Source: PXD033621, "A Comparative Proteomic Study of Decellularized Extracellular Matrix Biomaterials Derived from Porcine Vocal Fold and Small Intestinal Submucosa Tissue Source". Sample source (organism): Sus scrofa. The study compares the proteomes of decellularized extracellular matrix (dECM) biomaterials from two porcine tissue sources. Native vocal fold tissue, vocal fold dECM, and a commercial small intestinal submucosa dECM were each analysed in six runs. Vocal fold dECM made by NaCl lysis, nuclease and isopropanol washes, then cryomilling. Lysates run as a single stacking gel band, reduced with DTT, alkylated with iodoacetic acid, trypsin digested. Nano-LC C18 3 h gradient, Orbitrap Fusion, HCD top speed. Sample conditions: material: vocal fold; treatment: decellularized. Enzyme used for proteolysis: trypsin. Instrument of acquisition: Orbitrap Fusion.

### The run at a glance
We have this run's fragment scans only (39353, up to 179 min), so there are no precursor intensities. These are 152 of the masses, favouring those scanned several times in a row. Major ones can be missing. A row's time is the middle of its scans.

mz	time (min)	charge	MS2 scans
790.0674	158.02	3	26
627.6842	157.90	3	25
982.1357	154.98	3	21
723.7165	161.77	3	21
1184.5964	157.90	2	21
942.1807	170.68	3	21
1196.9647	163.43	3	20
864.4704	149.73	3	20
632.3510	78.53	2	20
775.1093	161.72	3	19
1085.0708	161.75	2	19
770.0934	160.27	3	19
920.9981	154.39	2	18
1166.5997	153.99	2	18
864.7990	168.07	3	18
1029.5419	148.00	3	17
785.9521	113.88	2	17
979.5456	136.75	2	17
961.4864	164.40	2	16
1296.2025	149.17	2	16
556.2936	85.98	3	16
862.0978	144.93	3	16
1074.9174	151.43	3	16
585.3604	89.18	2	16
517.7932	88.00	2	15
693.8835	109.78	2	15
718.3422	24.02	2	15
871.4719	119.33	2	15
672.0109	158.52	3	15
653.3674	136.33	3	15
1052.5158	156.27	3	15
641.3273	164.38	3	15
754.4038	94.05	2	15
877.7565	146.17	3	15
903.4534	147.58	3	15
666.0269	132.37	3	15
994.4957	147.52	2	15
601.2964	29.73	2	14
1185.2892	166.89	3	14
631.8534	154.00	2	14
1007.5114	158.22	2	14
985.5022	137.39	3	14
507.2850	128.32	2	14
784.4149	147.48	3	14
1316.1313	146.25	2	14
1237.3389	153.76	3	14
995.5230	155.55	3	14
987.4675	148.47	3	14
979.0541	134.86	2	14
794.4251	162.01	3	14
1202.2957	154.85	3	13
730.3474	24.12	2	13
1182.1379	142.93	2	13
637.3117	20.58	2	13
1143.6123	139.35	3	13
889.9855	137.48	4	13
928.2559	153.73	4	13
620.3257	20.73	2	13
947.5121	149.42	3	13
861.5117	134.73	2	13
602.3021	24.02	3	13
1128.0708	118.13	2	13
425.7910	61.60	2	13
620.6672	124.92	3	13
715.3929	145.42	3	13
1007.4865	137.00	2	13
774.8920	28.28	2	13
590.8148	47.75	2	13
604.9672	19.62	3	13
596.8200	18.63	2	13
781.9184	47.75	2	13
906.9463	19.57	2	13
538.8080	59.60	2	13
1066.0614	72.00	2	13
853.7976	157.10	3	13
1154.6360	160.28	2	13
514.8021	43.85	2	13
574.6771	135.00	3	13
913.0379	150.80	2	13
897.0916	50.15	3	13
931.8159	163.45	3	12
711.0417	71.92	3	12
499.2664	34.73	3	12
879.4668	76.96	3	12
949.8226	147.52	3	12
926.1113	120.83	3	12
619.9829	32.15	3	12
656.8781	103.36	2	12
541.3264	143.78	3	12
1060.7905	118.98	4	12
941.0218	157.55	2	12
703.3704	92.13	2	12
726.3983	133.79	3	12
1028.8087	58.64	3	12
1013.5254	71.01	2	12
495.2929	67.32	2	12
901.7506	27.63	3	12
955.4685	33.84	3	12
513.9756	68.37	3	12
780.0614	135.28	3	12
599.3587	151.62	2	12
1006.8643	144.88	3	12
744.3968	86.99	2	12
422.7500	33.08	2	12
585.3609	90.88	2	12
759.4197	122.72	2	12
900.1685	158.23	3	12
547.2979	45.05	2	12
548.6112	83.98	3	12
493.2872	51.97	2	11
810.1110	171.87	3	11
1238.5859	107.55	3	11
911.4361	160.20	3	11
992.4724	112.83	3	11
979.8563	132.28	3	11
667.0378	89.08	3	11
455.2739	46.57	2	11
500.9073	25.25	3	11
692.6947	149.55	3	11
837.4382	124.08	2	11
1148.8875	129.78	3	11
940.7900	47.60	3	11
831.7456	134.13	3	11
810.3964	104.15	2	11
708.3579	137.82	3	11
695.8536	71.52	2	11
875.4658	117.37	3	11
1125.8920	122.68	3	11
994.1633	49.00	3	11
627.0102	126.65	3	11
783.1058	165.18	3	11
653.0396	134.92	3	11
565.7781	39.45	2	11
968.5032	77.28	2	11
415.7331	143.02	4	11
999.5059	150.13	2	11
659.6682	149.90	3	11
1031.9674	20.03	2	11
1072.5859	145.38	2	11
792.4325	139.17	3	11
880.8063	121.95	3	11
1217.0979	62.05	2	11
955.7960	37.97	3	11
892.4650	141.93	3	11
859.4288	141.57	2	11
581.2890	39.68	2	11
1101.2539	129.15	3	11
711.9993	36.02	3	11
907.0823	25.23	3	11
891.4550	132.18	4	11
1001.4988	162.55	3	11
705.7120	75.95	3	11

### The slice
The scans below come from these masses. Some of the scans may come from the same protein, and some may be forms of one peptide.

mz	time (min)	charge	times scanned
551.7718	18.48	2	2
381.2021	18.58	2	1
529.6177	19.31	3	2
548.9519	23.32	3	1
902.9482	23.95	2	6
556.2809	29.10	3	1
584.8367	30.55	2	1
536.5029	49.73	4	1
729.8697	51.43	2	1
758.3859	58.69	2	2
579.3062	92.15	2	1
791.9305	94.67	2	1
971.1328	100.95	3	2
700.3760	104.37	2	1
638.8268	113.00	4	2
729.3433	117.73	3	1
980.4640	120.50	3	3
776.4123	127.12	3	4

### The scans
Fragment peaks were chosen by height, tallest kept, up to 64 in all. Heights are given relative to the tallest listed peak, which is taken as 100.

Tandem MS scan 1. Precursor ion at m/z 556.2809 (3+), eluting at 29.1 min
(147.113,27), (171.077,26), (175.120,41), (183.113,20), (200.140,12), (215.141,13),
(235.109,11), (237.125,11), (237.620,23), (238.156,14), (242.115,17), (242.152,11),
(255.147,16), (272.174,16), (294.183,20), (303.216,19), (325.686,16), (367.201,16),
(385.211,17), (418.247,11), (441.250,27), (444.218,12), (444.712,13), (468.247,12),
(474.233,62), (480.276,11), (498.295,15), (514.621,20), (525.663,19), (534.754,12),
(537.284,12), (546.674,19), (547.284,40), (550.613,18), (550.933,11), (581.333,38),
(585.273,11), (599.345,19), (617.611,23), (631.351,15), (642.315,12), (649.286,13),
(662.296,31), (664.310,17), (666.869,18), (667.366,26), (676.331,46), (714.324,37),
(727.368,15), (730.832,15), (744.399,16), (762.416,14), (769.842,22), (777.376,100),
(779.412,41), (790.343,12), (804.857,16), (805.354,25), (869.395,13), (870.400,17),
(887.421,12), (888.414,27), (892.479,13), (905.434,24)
What it could be:
* (fo)-VKELTYQTEEDRK [probable]
Protein: Myosin-1 (MYH1, Q9TV61) (or a close relative)
Fragment ions: [(147.113, "y1"), (303.216, "y2"), (418.247, "y3"), (547.284, "y4"), (676.331, "y5"), (777.376, "y6"), (905.434, "y7"), (534.754, "y8(2+)"), (585.273, "y9(2+)"), (385.211, "b3"), (498.295, "b4"), (599.345, "b5"), (762.416, "b6"), (887.421, "y7-18"), (888.414, "y7-17"), (444.218, "y7-18(2+)"), (444.712, "y7-17(2+)"), (238.156, "b2-18"), (367.201, "b3-18"), (480.276, "b4-18"), (581.333, "b5-18"), (744.399, "b6-18"), (550.613, "precursor-17(3+)")]

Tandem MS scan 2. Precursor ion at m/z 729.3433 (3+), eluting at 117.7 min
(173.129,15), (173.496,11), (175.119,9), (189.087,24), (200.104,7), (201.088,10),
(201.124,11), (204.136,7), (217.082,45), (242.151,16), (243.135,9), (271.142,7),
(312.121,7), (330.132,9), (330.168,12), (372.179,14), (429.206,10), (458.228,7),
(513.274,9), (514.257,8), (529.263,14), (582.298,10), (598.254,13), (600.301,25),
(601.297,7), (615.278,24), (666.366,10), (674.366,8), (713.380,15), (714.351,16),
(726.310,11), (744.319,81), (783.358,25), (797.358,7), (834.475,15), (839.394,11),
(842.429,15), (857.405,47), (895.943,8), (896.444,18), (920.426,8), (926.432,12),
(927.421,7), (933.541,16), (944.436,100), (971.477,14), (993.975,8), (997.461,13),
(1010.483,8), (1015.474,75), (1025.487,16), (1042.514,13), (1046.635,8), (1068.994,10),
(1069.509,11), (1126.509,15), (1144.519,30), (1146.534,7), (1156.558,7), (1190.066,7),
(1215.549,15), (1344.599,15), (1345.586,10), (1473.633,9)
What it could be:
* SEIQAALEEAEASLEH(ox)EEGK [outside chance]
* SELQAALEEAEASLEH(ox)EEGK [outside chance]
Leucine and isoleucine cannot be told apart here.
Protein: Myosin-1 (MYH1, Q9TV61) (or a close relative), if the peptide is right
Fragment ions (top candidate): [(204.136, "y2"), (615.278, "y5"), (744.319, "y6"), (857.405, "y7"), (429.206, "y7(2+)"), (944.436, "y8"), (1015.474, "y9"), (1144.519, "y10"), (1215.549, "y11"), (1344.599, "y12"), (1473.633, "y13"), (217.082, "b2"), (330.168, "b3"), (458.228, "b4"), (529.263, "b5"), (600.301, "b6"), (713.380, "b7"), (842.429, "b8"), (971.477, "b9"), (1042.514, "b10"), (927.421, "b17(2+)"), (598.254, "y5-17"), (726.310, "y6-18"), (839.394, "y7-18"), (926.432, "y8-18"), (997.461, "y9-18"), (1126.509, "y10-18"), (920.426, "y17-17(2+)"), (582.298, "b6-18"), (1025.487, "b10-17"), (189.087, "a2"), (173.129, "int SL-28"), (200.104, "int QA"), (201.088, "int EA"), (201.124, "int SL"), (242.151, "int IQ"), (243.135, "int EI"), (271.142, "int QAA"), (312.121, "int EEA-18"), (330.132, "int EEA"), (372.179, "int LEE")]

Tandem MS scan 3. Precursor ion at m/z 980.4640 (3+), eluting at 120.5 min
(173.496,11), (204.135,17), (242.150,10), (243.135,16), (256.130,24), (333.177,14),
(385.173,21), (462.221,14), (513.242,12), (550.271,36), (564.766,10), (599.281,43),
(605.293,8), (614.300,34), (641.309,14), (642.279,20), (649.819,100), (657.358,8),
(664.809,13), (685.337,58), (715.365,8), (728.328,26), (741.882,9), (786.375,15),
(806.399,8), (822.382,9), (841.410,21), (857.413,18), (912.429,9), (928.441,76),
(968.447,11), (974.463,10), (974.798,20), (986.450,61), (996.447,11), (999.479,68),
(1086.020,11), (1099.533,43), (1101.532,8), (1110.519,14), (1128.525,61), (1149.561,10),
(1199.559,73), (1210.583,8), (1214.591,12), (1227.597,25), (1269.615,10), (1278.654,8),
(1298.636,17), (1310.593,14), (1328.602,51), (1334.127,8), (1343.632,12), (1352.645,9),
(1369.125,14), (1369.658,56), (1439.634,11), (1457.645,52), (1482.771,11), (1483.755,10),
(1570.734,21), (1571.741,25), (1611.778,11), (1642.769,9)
What it could be:
* (fo)-QVEQEKSEIQAALEEAEASLEHEEGK [probable]
Protein: Myosin-1 (MYH1, Q9TV61) (or a close relative)
Fragment ions: [(204.135, "y2"), (333.177, "y3"), (462.221, "y4"), (599.281, "y5"), (728.328, "y6"), (841.410, "y7"), (928.441, "y8"), (999.479, "y9"), (1128.525, "y10"), (564.766, "y10(2+)"), (1199.559, "y11"), (1328.602, "y12"), (664.809, "y12(2+)"), (1457.645, "y13"), (1570.734, "y14"), (1149.561, "y21(2+)"), (256.130, "b2"), (385.173, "b3"), (642.279, "b5"), (857.413, "b7"), (986.450, "b8"), (1099.533, "b9"), (550.271, "b9(2+)"), (1227.597, "b10"), (614.300, "b10(2+)"), (1298.636, "b11"), (649.819, "b11(2+)"), (1369.658, "b12"), (685.337, "b12(2+)"), (741.882, "b13(2+)"), (1611.778, "b14"), (806.399, "b14(2+)"), (1110.519, "y10-18"), (1310.593, "y12-18"), (1439.634, "y13-18"), (912.429, "y17-17(2+)"), (1269.615, "y23-17(2+)"), (1334.127, "y24-17(2+)"), (968.447, "b8-18"), (605.293, "b10-18(2+)"), (641.309, "b11-17(2+)"), (1352.645, "b12-17"), (974.463, "precursor-18(3+)"), (974.798, "precursor-17(3+)"), (242.150, "int IQ"), (243.135, "int EI"), (1571.741, "y14+i")]

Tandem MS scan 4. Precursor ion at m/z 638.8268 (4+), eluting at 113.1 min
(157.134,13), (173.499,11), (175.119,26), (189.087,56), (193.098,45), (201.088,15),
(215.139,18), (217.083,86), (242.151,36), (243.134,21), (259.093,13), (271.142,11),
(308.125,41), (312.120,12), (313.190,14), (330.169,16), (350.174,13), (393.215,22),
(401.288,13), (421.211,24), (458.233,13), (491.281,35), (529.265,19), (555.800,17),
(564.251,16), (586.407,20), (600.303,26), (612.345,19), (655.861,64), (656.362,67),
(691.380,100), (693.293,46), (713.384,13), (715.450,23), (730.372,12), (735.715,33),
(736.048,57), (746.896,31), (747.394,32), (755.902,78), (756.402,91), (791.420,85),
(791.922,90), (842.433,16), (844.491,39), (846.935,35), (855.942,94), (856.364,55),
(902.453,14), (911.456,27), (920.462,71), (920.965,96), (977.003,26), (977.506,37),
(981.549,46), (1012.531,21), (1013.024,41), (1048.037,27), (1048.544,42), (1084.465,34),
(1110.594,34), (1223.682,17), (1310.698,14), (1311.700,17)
What it could be:
* SEIQAALEEAEASLEHEEGKILR [uncertain]
* SELQAALEEAEASLEHEEGKILR [uncertain]
Leucine and isoleucine cannot be told apart here.
Protein: Myosin-1 (MYH1, Q9TV61) (or a close relative)
Fragment ions (top candidate): [(175.119, "y1"), (401.288, "y3"), (586.407, "y5"), (715.450, "y6"), (844.491, "y7"), (981.549, "y8"), (491.281, "y8(2+)"), (1110.594, "y9"), (555.800, "y9(2+)"), (1223.682, "y10"), (612.345, "y10(2+)"), (1310.698, "y11"), (655.861, "y11(2+)"), (691.380, "y12(2+)"), (755.902, "y13(2+)"), (791.420, "y14(2+)"), (855.942, "y15(2+)"), (920.462, "y16(2+)"), (977.003, "y17(2+)"), (1012.531, "y18(2+)"), (1048.037, "y19(2+)"), (217.083, "b2"), (330.169, "b3"), (458.233, "b4"), (529.265, "b5"), (600.303, "b6"), (713.384, "b7"), (842.433, "b8"), (746.896, "y13-18(2+)"), (747.394, "y13-17(2+)"), (846.935, "y15-18(2+)"), (911.456, "y16-18(2+)"), (189.087, "a2"), (201.088, "int EA"), (215.139, "int EI-28"), (242.151, "int IQ"), (243.134, "int EI"), (259.093, "int EE"), (271.142, "int QAA"), (313.190, "int IQA"), (656.362, "y11(2+)+i"), (756.402, "y13(2+)+i"), (791.922, "y14(2+)+i"), (920.965, "y16(2+)+i"), (977.506, "y17(2+)+i"), (1013.024, "y18(2+)+i"), (1048.544, "y19(2+)+i"), (1311.700, "y11+i")]

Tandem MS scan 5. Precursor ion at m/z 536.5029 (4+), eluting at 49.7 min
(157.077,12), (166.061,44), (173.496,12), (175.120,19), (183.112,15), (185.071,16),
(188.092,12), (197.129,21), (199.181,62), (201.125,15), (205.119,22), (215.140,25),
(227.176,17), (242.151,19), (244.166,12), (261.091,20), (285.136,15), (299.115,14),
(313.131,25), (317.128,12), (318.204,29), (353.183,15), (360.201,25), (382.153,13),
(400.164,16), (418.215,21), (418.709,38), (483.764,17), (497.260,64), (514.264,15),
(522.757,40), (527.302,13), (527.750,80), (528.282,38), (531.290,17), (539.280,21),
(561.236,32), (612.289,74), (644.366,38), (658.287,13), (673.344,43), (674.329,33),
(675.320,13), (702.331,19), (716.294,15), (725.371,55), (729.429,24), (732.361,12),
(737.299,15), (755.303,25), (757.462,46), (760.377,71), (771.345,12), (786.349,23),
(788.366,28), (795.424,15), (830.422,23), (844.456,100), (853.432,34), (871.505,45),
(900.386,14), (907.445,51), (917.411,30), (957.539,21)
What it could be:
* KMEGDLNEMEIQLN(deam)HANR [secure]
Protein: Myosin-1 (MYH1, Q9TV61) (or a close relative)
Fragment ions: [(175.120, "y1"), (360.201, "y3"), (497.260, "y4"), (612.289, "y5"), (725.371, "y6"), (853.432, "y7"), (483.764, "y8(2+)"), (561.236, "b5"), (674.329, "b6"), (788.366, "b7"), (917.411, "b8"), (418.709, "y7-17(2+)"), (539.280, "y9-18(2+)"), (771.345, "b7-17"), (900.386, "b8-17")]

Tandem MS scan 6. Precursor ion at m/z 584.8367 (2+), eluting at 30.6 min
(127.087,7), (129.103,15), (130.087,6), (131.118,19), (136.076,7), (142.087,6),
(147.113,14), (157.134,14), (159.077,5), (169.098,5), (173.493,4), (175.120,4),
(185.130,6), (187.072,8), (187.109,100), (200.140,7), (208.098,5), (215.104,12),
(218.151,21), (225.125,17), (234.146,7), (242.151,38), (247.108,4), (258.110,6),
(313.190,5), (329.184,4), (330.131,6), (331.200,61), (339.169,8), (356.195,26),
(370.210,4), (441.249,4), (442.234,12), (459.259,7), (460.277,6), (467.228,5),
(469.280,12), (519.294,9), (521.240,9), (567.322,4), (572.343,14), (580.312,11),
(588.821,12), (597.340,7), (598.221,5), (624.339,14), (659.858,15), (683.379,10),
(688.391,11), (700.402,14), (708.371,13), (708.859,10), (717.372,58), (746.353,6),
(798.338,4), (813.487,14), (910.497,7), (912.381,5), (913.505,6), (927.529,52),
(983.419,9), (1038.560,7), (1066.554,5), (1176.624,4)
What it could be:
* LQNLQLQPSK [secure]
Protein: Sterol carrier protein 2 (ZYG11B, A0A8D1AFX8)
Fragment ions: [(147.113, "y1"), (234.146, "y2"), (331.200, "y3"), (459.259, "y4"), (572.343, "y5"), (700.402, "y6"), (813.487, "y7"), (927.529, "y8"), (242.151, "b2"), (356.195, "b3"), (469.280, "b4"), (597.340, "b5"), (129.103, "y1-18"), (130.087, "y1-17"), (313.190, "y3-18"), (441.249, "y4-18"), (442.234, "y4-17"), (683.379, "y6-17"), (910.497, "y8-17"), (1038.560, "y9-17"), (519.294, "y9-18(2+)"), (225.125, "b2-17"), (339.169, "b3-17"), (580.312, "b5-17"), (370.210, "int QLQ")]

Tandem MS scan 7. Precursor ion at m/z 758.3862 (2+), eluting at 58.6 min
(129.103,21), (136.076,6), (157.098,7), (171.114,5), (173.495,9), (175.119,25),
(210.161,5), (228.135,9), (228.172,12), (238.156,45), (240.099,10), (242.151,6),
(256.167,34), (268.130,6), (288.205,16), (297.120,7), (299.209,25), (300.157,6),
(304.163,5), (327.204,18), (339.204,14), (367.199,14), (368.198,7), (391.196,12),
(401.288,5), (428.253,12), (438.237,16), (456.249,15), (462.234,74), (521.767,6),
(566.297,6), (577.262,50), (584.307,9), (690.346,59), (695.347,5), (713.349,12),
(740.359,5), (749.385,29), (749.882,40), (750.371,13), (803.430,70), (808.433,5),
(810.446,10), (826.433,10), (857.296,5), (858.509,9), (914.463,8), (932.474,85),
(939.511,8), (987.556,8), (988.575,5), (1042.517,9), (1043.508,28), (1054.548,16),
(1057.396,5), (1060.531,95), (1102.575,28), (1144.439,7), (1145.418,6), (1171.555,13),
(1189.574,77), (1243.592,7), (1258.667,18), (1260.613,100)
What it could be:
* (fo)-KVAEQELLDASER [probable]
Protein: Myosin-1 (MYH1, Q9TV61) (or a close relative)
Fragment ions: [(175.119, "y1"), (304.163, "y2"), (391.196, "y3"), (462.234, "y4"), (577.262, "y5"), (690.346, "y6"), (803.430, "y7"), (932.474, "y8"), (1060.531, "y9"), (1189.574, "y10"), (1260.613, "y11"), (157.098, "b1"), (256.167, "b2"), (327.204, "b3"), (456.249, "b4"), (584.307, "b5"), (713.349, "b6"), (826.433, "b7"), (939.511, "b8"), (1054.548, "b9"), (914.463, "y8-18"), (1042.517, "y9-18"), (1043.508, "y9-17"), (521.767, "y9-18(2+)"), (1171.555, "y10-18"), (1243.592, "y11-17"), (238.156, "b2-18"), (438.237, "b4-18"), (566.297, "b5-18"), (129.103, "a1"), (228.172, "a2"), (299.209, "a3"), (428.253, "a4"), (749.385, "precursor-18(2+)"), (749.882, "precursor-17(2+)"), (171.114, "int VA"), (300.157, "int VAE")]

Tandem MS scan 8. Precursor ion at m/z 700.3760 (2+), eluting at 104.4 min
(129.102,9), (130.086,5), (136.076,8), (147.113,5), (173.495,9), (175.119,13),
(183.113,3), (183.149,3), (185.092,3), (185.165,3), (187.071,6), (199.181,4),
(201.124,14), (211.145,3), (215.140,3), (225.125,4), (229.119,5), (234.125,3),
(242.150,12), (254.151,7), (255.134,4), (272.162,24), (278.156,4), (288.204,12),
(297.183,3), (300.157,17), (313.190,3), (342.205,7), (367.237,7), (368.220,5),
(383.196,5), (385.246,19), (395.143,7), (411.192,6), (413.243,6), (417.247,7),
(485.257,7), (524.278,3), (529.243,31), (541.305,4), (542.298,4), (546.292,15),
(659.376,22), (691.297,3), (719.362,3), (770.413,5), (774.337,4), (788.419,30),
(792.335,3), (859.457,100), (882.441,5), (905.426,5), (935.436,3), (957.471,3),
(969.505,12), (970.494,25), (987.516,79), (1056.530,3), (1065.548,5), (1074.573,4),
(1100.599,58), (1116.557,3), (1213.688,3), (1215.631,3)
What it could be:
* AN(deam)LLQAEIEELR [secure]
Protein: Myosin-1 (MYH1, Q9TV61) (or a close relative)
Fragment ions: [(175.119, "y1"), (288.204, "y2"), (417.247, "y3"), (546.292, "y4"), (659.376, "y5"), (788.419, "y6"), (859.457, "y7"), (987.516, "y8"), (1100.599, "y9"), (1213.688, "y10"), (187.071, "b2"), (300.157, "b3"), (413.243, "b4"), (541.305, "b5"), (770.413, "y6-18"), (969.505, "y8-18"), (970.494, "y8-17"), (485.257, "y8-18(2+)"), (524.278, "b5-17"), (272.162, "a3"), (385.246, "a4"), (201.124, "int N(deam)L-28"), (229.119, "int N(deam)L"), (242.150, "int LQ"), (313.190, "int LQA"), (342.205, "int N(deam)LL")]

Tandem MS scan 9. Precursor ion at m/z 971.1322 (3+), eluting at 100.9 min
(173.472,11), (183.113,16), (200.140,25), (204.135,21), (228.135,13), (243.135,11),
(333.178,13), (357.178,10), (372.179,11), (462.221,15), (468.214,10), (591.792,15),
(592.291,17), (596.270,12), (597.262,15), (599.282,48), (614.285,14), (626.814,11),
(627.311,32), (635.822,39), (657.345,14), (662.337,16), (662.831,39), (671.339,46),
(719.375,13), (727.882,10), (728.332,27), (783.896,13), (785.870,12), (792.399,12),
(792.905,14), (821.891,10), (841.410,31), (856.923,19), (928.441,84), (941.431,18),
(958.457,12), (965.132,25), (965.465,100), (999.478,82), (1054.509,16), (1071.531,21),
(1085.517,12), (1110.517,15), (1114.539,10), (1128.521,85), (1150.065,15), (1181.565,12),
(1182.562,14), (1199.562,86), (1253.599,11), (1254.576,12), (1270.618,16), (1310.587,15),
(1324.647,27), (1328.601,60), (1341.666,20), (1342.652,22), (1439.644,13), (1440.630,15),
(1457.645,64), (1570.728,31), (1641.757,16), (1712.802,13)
Compared with scan 3, this peptide measures about 28.00 Da lighter. Recurring here: scan 3's y7, y8, y9, y10, y11, y12, y13 and y14. Shifted by that mass: that scan's b2 to 228.135, b3 to 357.178, b5 to 614.285, b8 to 958.457, b9 to 1071.531.
What it could be:
* QVEQEKSEIQAALEEAEASLEHEEGK [secure]
Protein: Myosin-1 (MYH1, Q9TV61) (or a close relative)
Fragment ions: [(204.135, "y2"), (333.178, "y3"), (462.221, "y4"), (599.282, "y5"), (728.332, "y6"), (841.410, "y7"), (928.441, "y8"), (999.478, "y9"), (1128.521, "y10"), (1199.562, "y11"), (1328.601, "y12"), (1457.645, "y13"), (1570.728, "y14"), (785.870, "y14(2+)"), (1641.757, "y15"), (1085.517, "y20(2+)"), (1342.652, "y24(2+)"), (228.135, "b2"), (357.178, "b3"), (614.285, "b5"), (958.457, "b8"), (1071.531, "b9"), (1270.618, "b11"), (635.822, "b11(2+)"), (1341.666, "b12"), (671.339, "b12(2+)"), (727.882, "b13(2+)"), (792.399, "b14(2+)"), (856.923, "b15(2+)"), (1110.517, "y10-18"), (1310.587, "y12-18"), (1439.644, "y13-18"), (1440.630, "y13-17"), (468.214, "b4-17"), (596.270, "b5-18"), (597.262, "b5-17"), (941.431, "b8-17"), (1054.509, "b9-17"), (1182.562, "b10-17"), (591.792, "b10-17(2+)"), (1253.599, "b11-17"), (626.814, "b11-18(2+)"), (627.311, "b11-17(2+)"), (1324.647, "b12-17"), (662.337, "b12-18(2+)"), (662.831, "b12-17(2+)"), (719.375, "b13-17(2+)"), (783.896, "b14-17(2+)"), (200.140, "a2"), (965.132, "precursor-18(3+)"), (965.465, "precursor-17(3+)"), (243.135, "int EI"), (372.179, "int LEE"), (592.291, "b10-17(2+)+i"), (792.905, "b14(2+)+i")]

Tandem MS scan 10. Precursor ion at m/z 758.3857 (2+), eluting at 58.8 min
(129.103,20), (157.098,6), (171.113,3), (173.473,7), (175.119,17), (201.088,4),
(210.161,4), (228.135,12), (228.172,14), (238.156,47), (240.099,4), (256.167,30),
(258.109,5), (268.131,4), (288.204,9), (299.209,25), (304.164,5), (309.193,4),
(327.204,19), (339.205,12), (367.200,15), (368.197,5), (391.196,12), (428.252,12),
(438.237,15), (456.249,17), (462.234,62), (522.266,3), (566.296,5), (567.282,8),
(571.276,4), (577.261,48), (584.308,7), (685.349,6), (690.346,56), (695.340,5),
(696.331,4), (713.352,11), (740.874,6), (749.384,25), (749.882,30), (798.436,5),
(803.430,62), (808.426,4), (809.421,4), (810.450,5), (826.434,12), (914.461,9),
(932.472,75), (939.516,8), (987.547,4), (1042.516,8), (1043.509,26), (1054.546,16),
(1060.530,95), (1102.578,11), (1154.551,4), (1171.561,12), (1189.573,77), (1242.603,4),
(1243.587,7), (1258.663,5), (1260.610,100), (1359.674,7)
The same precursor as scan 7 and at about the same time. Recurring here: that scan's y4, y5, y6, y7, y8, y9, y10 and y11.
What it could be:
* (fo)-KVAEQELLDASER [favoured]
* K(fo)VAEQELLDASER [outside chance]
Localization is not certain.
Protein: Myosin-1 (MYH1, Q9TV61) (or a close relative)
Fragment ions (top candidate): [(175.119, "y1"), (304.164, "y2"), (391.196, "y3"), (462.234, "y4"), (577.261, "y5"), (690.346, "y6"), (803.430, "y7"), (932.472, "y8"), (1060.530, "y9"), (1189.573, "y10"), (1260.610, "y11"), (1359.674, "y12"), (157.098, "b1"), (256.167, "b2"), (327.204, "b3"), (456.249, "b4"), (584.308, "b5"), (713.352, "b6"), (826.434, "b7"), (939.516, "b8"), (1054.546, "b9"), (914.461, "y8-18"), (1042.516, "y9-18"), (1043.509, "y9-17"), (1171.561, "y10-18"), (1242.603, "y11-18"), (1243.587, "y11-17"), (238.156, "b2-18"), (309.193, "b3-18"), (438.237, "b4-18"), (566.296, "b5-18"), (567.282, "b5-17"), (695.340, "b6-18"), (696.331, "b6-17"), (808.426, "b7-18"), (129.103, "a1"), (228.172, "a2"), (299.209, "a3"), (428.252, "a4"), (798.436, "a7"), (749.384, "precursor-18(2+)"), (749.882, "precursor-17(2+)"), (171.113, "int VA"), (201.088, "int AE"), (240.099, "int EQ-18"), (258.109, "int EQ")]

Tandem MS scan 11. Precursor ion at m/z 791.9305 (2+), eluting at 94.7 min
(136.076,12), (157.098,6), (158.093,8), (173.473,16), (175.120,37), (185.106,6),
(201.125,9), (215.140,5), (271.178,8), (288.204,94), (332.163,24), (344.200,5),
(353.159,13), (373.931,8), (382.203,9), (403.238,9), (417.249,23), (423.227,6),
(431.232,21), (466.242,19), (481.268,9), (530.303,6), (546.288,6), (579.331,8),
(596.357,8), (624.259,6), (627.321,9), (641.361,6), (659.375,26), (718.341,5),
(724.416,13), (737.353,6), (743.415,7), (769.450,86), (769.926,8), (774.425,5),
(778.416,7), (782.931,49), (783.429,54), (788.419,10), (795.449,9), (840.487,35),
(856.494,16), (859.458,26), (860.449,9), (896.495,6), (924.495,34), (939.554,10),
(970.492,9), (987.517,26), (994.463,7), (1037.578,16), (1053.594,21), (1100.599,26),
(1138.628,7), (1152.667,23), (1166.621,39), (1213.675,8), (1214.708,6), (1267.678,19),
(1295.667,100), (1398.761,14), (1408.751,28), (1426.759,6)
Relative to scan 8, this peptide measures about 183.11 Da heavier. The peaks in common include scan 8's y3, y4, y5, y6, y7, y8, y9 and y10. Shifted by that mass: scan 8's b4 to 596.357 (b5 here), b5 to 724.416 (b6 here).
What it could be:
* (fo)-RANLLQAEIEELR [probable]
Protein: Myosin-1 (MYH1, Q9TV61) (or a close relative)
Fragment ions: [(175.120, "y1"), (288.204, "y2"), (417.249, "y3"), (546.288, "y4"), (659.375, "y5"), (788.419, "y6"), (859.458, "y7"), (987.517, "y8"), (1100.599, "y9"), (1213.675, "y10"), (1398.761, "y12"), (185.106, "b1"), (596.357, "b5"), (724.416, "b6"), (795.449, "b7"), (924.495, "b8"), (1037.578, "b9"), (1166.621, "b10"), (1295.667, "b11"), (1408.751, "b12"), (158.093, "y1-17"), (271.178, "y2-17"), (641.361, "y5-18"), (970.492, "y8-17"), (353.159, "b3-17"), (466.242, "b4-17"), (579.331, "b5-17"), (896.495, "a8"), (1138.628, "a10"), (1267.678, "a11"), (782.931, "precursor-18(2+)"), (783.429, "precursor-17(2+)")]

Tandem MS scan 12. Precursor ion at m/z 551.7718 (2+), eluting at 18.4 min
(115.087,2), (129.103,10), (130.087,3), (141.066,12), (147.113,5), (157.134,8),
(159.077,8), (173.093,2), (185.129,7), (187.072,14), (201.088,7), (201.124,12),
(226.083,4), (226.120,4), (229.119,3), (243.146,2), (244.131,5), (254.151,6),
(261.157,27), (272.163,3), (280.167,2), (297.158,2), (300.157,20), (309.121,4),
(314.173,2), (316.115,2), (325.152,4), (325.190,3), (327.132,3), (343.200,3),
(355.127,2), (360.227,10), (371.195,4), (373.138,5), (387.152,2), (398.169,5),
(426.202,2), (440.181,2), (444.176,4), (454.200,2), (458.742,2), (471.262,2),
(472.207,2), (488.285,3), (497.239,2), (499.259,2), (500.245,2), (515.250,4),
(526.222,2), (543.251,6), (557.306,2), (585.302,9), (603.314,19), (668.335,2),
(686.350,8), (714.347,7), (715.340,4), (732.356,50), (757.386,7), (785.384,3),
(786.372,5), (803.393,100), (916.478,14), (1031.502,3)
What it could be:
* ADIAES(fo)QVNK [probable]
Protein: Myosin-1 (MYH1, Q9TV61) (or a close relative)
Fragment ions: [(147.113, "y1"), (261.157, "y2"), (360.227, "y3"), (488.285, "y4"), (603.314, "y5"), (732.356, "y6"), (803.393, "y7"), (916.478, "y8"), (458.742, "y8(2+)"), (1031.502, "y9"), (187.072, "b2"), (300.157, "b3"), (371.195, "b4"), (129.103, "y1-18"), (130.087, "y1-17"), (243.146, "y2-18"), (244.131, "y2-17"), (343.200, "y3-17"), (471.262, "y4-17"), (585.302, "y5-18"), (714.347, "y6-18"), (785.384, "y7-18"), (786.372, "y7-17"), (159.077, "a2"), (272.163, "a3"), (157.134, "int IA-28"), (173.093, "int AE-28"), (185.129, "int IA"), (201.088, "int AE"), (201.124, "int DI-28"), (229.119, "int DI"), (314.173, "int IAE"), (316.115, "int AES(fo)"), (355.127, "int ES(fo)Q-18"), (373.138, "int ES(fo)Q"), (444.176, "int AES(fo)Q"), (472.207, "int ES(fo)QV")]

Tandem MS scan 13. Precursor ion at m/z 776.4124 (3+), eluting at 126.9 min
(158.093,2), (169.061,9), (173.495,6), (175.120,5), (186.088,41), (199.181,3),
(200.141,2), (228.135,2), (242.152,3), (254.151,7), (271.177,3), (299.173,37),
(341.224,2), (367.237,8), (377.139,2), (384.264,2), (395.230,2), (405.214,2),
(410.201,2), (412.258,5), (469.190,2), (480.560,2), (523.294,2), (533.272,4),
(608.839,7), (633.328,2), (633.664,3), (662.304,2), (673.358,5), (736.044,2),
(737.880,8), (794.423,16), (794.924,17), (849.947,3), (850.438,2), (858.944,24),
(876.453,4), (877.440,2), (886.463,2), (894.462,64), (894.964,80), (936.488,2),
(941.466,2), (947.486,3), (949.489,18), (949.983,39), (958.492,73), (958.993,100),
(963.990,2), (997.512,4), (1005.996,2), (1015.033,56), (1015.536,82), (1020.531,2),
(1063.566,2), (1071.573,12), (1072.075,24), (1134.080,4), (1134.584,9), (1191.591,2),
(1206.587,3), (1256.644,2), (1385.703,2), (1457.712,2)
What it could be:
* ANLLQAEIEELRATLEQTER [secure]
Protein: Myosin-1 (MYH1, Q9TV61) (or a close relative)
Fragment ions: [(175.120, "y1"), (405.214, "y3"), (533.272, "y4"), (662.304, "y5"), (876.453, "y7"), (947.486, "y8"), (608.839, "y10(2+)"), (673.358, "y11(2+)"), (737.880, "y12(2+)"), (794.423, "y13(2+)"), (858.944, "y14(2+)"), (894.462, "y15(2+)"), (958.492, "y16(2+)"), (1015.033, "y17(2+)"), (1071.573, "y18(2+)"), (186.088, "b2"), (299.173, "b3"), (412.258, "b4"), (1457.712, "y12-17"), (849.947, "y14-18(2+)"), (850.438, "y14-17(2+)"), (949.489, "y16-18(2+)"), (949.983, "y16-17(2+)"), (169.061, "b2-17"), (395.230, "b4-17"), (523.294, "b5-17"), (158.093, "a2"), (271.177, "a3"), (384.264, "a4"), (200.141, "int NL-28"), (228.135, "int NL"), (242.152, "int LQ"), (794.924, "y13(2+)+i"), (894.964, "y15(2+)+i"), (958.993, "y16(2+)+i"), (1015.536, "y17(2+)+i"), (1072.075, "y18(2+)+i")]

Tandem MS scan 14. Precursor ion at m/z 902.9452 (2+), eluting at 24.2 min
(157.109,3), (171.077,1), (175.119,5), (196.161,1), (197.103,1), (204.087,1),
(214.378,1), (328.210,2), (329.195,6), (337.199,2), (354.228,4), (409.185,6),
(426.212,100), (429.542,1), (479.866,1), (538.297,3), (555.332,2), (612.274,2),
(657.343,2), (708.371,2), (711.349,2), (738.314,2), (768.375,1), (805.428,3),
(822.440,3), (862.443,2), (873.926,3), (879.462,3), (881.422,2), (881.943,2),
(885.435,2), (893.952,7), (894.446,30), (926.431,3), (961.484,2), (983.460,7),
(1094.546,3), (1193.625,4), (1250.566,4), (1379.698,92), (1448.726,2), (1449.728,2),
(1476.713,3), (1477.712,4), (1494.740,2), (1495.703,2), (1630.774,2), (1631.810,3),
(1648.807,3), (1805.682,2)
What it could be: unassigned

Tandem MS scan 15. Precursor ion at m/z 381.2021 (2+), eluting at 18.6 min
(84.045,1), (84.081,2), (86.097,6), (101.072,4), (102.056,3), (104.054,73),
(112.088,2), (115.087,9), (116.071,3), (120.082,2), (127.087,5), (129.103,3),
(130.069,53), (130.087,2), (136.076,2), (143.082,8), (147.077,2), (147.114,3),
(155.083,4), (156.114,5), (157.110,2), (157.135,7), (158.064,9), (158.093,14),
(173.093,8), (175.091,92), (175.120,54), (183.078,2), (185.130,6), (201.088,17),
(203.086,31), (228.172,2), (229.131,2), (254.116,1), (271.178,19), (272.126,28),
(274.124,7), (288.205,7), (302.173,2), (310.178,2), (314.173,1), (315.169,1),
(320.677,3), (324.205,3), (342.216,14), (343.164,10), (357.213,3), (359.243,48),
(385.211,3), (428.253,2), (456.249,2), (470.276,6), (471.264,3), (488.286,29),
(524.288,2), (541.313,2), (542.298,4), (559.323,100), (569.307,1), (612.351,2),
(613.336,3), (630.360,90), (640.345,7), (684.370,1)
What it could be:
* MAAEALR [secure]
Protein: Myosin-1 (MYH1, Q9TV61) (or a close relative)
Fragment ions: [(175.120, "y1"), (288.205, "y2"), (359.243, "y3"), (488.286, "y4"), (559.323, "y5"), (630.360, "y6"), (203.086, "b2"), (274.124, "b3"), (157.110, "y1-18"), (158.093, "y1-17"), (271.178, "y2-17"), (342.216, "y3-17"), (470.276, "y4-18"), (471.264, "y4-17"), (541.313, "y5-18"), (542.298, "y5-17"), (612.351, "y6-18"), (613.336, "y6-17"), (175.091, "a2"), (115.087, "int AA-28"), (143.082, "int AA"), (157.135, "int AL-28"), (173.093, "int AE-28"), (183.078, "int AE-18"), (185.130, "int AL"), (201.088, "int AE"), (254.116, "int AAE-18"), (272.126, "int AAE"), (314.173, "int EAL"), (343.164, "int AAEA"), (385.211, "int AEAL"), (84.045, "imm(E-18)"), (86.097, "imm(L/I)"), (102.056, "imm(E)"), (104.054, "imm(M)"), (112.088, "imm(R-17)")]

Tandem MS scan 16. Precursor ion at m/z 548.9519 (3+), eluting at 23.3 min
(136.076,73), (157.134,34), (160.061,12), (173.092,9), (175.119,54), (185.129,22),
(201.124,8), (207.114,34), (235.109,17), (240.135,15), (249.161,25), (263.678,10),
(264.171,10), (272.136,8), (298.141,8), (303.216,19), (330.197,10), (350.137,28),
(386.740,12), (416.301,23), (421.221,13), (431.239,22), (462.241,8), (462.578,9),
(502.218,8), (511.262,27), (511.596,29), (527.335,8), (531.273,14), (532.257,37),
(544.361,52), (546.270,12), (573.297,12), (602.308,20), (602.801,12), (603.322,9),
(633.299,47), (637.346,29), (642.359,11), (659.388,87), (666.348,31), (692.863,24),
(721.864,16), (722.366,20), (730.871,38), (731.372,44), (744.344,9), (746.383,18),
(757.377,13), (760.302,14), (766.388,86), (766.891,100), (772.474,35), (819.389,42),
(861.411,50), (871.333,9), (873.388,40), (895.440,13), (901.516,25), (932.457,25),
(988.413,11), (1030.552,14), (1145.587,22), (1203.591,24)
What it could be:
* IAEK(cm)DEEIDQLKR [favoured]
Protein: Myosin-1 (MYH1, Q9TV61) (or a close relative), if the peptide is right
Fragment ions: [(175.119, "y1"), (303.216, "y2"), (416.301, "y3"), (544.361, "y4"), (659.388, "y5"), (330.197, "y5(2+)"), (772.474, "y6"), (386.740, "y6(2+)"), (901.516, "y7"), (1030.552, "y8"), (1145.587, "y9"), (573.297, "y9(2+)"), (666.348, "y10(2+)"), (730.871, "y11(2+)"), (766.388, "y12(2+)"), (511.262, "y12(3+)"), (185.129, "b2"), (744.344, "b6"), (873.388, "b7"), (527.335, "y4-17"), (264.171, "y4-17(2+)"), (642.359, "y5-17"), (721.864, "y11-18(2+)"), (757.377, "y12-18(2+)"), (157.134, "a2"), (502.218, "int AEK(cm)D"), (511.596, "y12(3+)+i"), (722.366, "y11-18(2+)+i"), (731.372, "y11(2+)+i"), (766.891, "y12(2+)+i")]

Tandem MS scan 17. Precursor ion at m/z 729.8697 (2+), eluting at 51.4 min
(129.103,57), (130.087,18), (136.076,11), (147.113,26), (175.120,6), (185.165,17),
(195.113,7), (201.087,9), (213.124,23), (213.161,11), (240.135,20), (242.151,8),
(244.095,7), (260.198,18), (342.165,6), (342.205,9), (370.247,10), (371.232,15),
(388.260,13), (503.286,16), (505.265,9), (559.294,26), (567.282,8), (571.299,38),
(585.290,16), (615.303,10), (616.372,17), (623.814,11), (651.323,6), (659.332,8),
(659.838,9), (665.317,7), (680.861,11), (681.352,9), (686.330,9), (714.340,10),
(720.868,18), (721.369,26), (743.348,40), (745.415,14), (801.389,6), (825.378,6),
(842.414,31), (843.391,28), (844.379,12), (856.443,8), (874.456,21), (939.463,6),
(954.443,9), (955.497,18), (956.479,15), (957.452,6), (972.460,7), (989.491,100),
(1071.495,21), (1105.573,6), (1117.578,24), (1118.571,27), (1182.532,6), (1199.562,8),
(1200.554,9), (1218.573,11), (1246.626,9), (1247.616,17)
What it could be:
* (fo)-IAEKDEEIDQLK [probable]
Protein: Myosin-1 (MYH1, Q9TV61) (or a close relative)
Fragment ions: [(147.113, "y1"), (260.198, "y2"), (388.260, "y3"), (503.286, "y4"), (616.372, "y5"), (745.415, "y6"), (874.456, "y7"), (989.491, "y8"), (1117.578, "y9"), (559.294, "y9(2+)"), (1246.626, "y10"), (623.814, "y10(2+)"), (659.332, "y11(2+)"), (213.124, "b2"), (342.165, "b3"), (585.290, "b5"), (714.340, "b6"), (843.391, "b7"), (956.479, "b8"), (1071.495, "b9"), (1199.562, "b10"), (129.103, "y1-18"), (130.087, "y1-17"), (370.247, "y3-18"), (371.232, "y3-17"), (856.443, "y7-18"), (972.460, "y8-17"), (615.303, "y10-17(2+)"), (195.113, "b2-18"), (567.282, "b5-18"), (825.378, "b7-18"), (1182.532, "b10-17"), (720.868, "precursor-18(2+)"), (721.369, "precursor-17(2+)"), (201.087, "int AE"), (242.151, "int QL"), (244.095, "int DQ"), (659.838, "y11(2+)+i")]

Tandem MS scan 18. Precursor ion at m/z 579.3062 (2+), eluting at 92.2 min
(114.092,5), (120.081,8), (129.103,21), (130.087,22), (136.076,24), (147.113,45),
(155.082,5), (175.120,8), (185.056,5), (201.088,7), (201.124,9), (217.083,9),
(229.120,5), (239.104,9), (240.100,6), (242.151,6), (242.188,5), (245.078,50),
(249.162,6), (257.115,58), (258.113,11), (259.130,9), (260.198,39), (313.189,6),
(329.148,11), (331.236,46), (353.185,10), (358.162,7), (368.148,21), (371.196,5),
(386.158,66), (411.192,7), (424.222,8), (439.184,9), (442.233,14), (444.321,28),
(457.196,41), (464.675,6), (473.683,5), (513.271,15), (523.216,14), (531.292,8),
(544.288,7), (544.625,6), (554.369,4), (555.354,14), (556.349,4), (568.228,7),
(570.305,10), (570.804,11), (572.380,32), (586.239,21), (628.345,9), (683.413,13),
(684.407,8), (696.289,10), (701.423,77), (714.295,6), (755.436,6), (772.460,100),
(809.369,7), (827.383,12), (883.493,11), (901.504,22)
What it could be:
* (fo)-LDEAEQLALK [uncertain]
* (fo)-LDEAEQIALK [uncertain]
Leucine and isoleucine cannot be told apart here.
Protein: Myosin-1 (MYH1, Q9TV61) (or a close relative)
Fragment ions (top candidate): [(147.113, "y1"), (260.198, "y2"), (331.236, "y3"), (444.321, "y4"), (572.380, "y5"), (701.423, "y6"), (772.460, "y7"), (901.504, "y8"), (257.115, "b2"), (386.158, "b3"), (457.196, "b4"), (586.239, "b5"), (714.295, "b6"), (827.383, "b7"), (129.103, "y1-18"), (130.087, "y1-17"), (242.188, "y2-18"), (555.354, "y5-17"), (683.413, "y6-18"), (755.436, "y7-17"), (883.493, "y8-18"), (239.104, "b2-18"), (368.148, "b3-18"), (439.184, "b4-18"), (568.228, "b5-18"), (696.289, "b6-18"), (809.369, "b7-18"), (114.092, "a1"), (229.120, "a2"), (358.162, "a3"), (570.305, "precursor-18(2+)"), (201.088, "int EA"), (217.083, "int DE-28"), (242.151, "int QL"), (245.078, "int DE"), (313.189, "int QLA"), (329.148, "int AEQ"), (353.185, "int EQL-18"), (371.196, "int EQL"), (442.233, "int AEQL"), (570.804, "precursor-18(2+)+i")]

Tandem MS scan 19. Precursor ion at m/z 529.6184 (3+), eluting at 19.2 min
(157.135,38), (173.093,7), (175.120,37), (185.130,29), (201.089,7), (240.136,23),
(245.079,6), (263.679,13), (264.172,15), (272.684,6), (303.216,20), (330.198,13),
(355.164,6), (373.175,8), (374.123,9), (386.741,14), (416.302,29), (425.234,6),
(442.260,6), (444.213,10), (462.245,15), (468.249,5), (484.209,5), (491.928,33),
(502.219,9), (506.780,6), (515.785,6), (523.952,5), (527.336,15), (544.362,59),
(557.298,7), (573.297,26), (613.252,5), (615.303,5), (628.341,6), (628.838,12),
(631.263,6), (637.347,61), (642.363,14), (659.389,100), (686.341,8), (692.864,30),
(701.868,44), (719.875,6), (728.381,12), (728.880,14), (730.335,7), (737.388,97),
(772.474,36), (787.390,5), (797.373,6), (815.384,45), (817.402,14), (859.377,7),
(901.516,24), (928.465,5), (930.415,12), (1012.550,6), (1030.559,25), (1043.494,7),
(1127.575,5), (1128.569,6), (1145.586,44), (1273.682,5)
What it could be:
* IAEKDEEIDQLKR [secure]
Protein: Myosin-1 (MYH1, Q9TV61) (or a close relative)
Fragment ions: [(175.120, "y1"), (303.216, "y2"), (416.302, "y3"), (544.362, "y4"), (272.684, "y4(2+)"), (659.389, "y5"), (330.198, "y5(2+)"), (772.474, "y6"), (386.741, "y6(2+)"), (901.516, "y7"), (1030.559, "y8"), (515.785, "y8(2+)"), (1145.586, "y9"), (573.297, "y9(2+)"), (1273.682, "y10"), (637.347, "y10(2+)"), (425.234, "y10(3+)"), (701.868, "y11(2+)"), (468.249, "y11(3+)"), (737.388, "y12(2+)"), (491.928, "y12(3+)"), (185.130, "b2"), (557.298, "b5"), (686.341, "b6"), (815.384, "b7"), (928.465, "b8"), (1043.494, "b9"), (527.336, "y4-17"), (264.172, "y4-17(2+)"), (642.363, "y5-17"), (442.260, "y7-18(2+)"), (1012.550, "y8-18"), (506.780, "y8-18(2+)"), (1127.575, "y9-18"), (1128.569, "y9-17"), (628.341, "y10-18(2+)"), (628.838, "y10-17(2+)"), (692.864, "y11-18(2+)"), (728.381, "y12-18(2+)"), (728.880, "y12-17(2+)"), (797.373, "b7-18"), (157.135, "a2"), (787.390, "a7"), (523.952, "precursor-17(3+)"), (173.093, "int AE-28"), (201.089, "int AE"), (245.079, "int DE"), (355.164, "int EKD-18"), (373.175, "int EKD"), (374.123, "int DEE"), (444.213, "int AEKD"), (502.219, "int EKDE")]

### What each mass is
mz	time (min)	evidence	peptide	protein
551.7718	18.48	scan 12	ADIAES(fo)QVNK	MYH1 (or a close relative)
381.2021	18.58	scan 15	MAAEALR	MYH1 (or a close relative)
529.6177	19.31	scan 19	IAEKDEEIDQLKR	MYH1 (or a close relative)
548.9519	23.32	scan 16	IAEK(cm)DEEIDQLKR (uncertain)	MYH1 (or a close relative), if the peptide is right
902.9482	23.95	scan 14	unknown	-
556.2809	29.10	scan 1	(fo)-VKELTYQTEEDRK	MYH1 (or a close relative)
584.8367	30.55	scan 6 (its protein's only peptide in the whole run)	LQNLQLQPSK	ZYG11B (rests on one peptide)
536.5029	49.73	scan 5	KMEGDLNEMEIQLN(deam)HANR	MYH1 (or a close relative)
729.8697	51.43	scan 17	(fo)-IAEKDEEIDQLK	MYH1 (or a close relative)
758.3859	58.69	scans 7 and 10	(fo)-KVAEQELLDASER	MYH1 (or a close relative)
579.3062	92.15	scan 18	(fo)-LDEAEQLALK (I or L uncertain)	MYH1 (or a close relative)
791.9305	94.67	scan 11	(fo)-RANLLQAEIEELR	MYH1 (or a close relative)
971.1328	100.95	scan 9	QVEQEKSEIQAALEEAEASLEHEEGK	MYH1 (or a close relative)
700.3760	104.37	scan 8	AN(deam)LLQAEIEELR	MYH1 (or a close relative)
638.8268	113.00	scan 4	SEIQAALEEAEASLEHEEGKILR (I or L uncertain)	MYH1 (or a close relative)
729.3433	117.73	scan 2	SEIQAALEEAEASLEH(ox)EEGK (only a guess)	MYH1 (or a close relative), if the peptide is right
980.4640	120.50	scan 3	(fo)-QVEQEKSEIQAALEEAEASLEHEEGK	MYH1 (or a close relative)
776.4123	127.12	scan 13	ANLLQAEIEELRATLEQTER	MYH1 (or a close relative)

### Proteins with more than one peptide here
- Scans 1, 3, 4, 5, 7, 8, 9, 10, 11, 12, 13, 15, 17, 18 and 19: 13 peptides of Myosin-1 (MYH1, Q9TV61). These scans cover residues 1536-1564, 1580-1592, 1621-1645, 1681-1701, 1704-1716, 1801-1810, 1851-1863 and 1914-1923 of its 1939 residues. Each could also come from a close relative. Scans 2 and 16 may belong here too.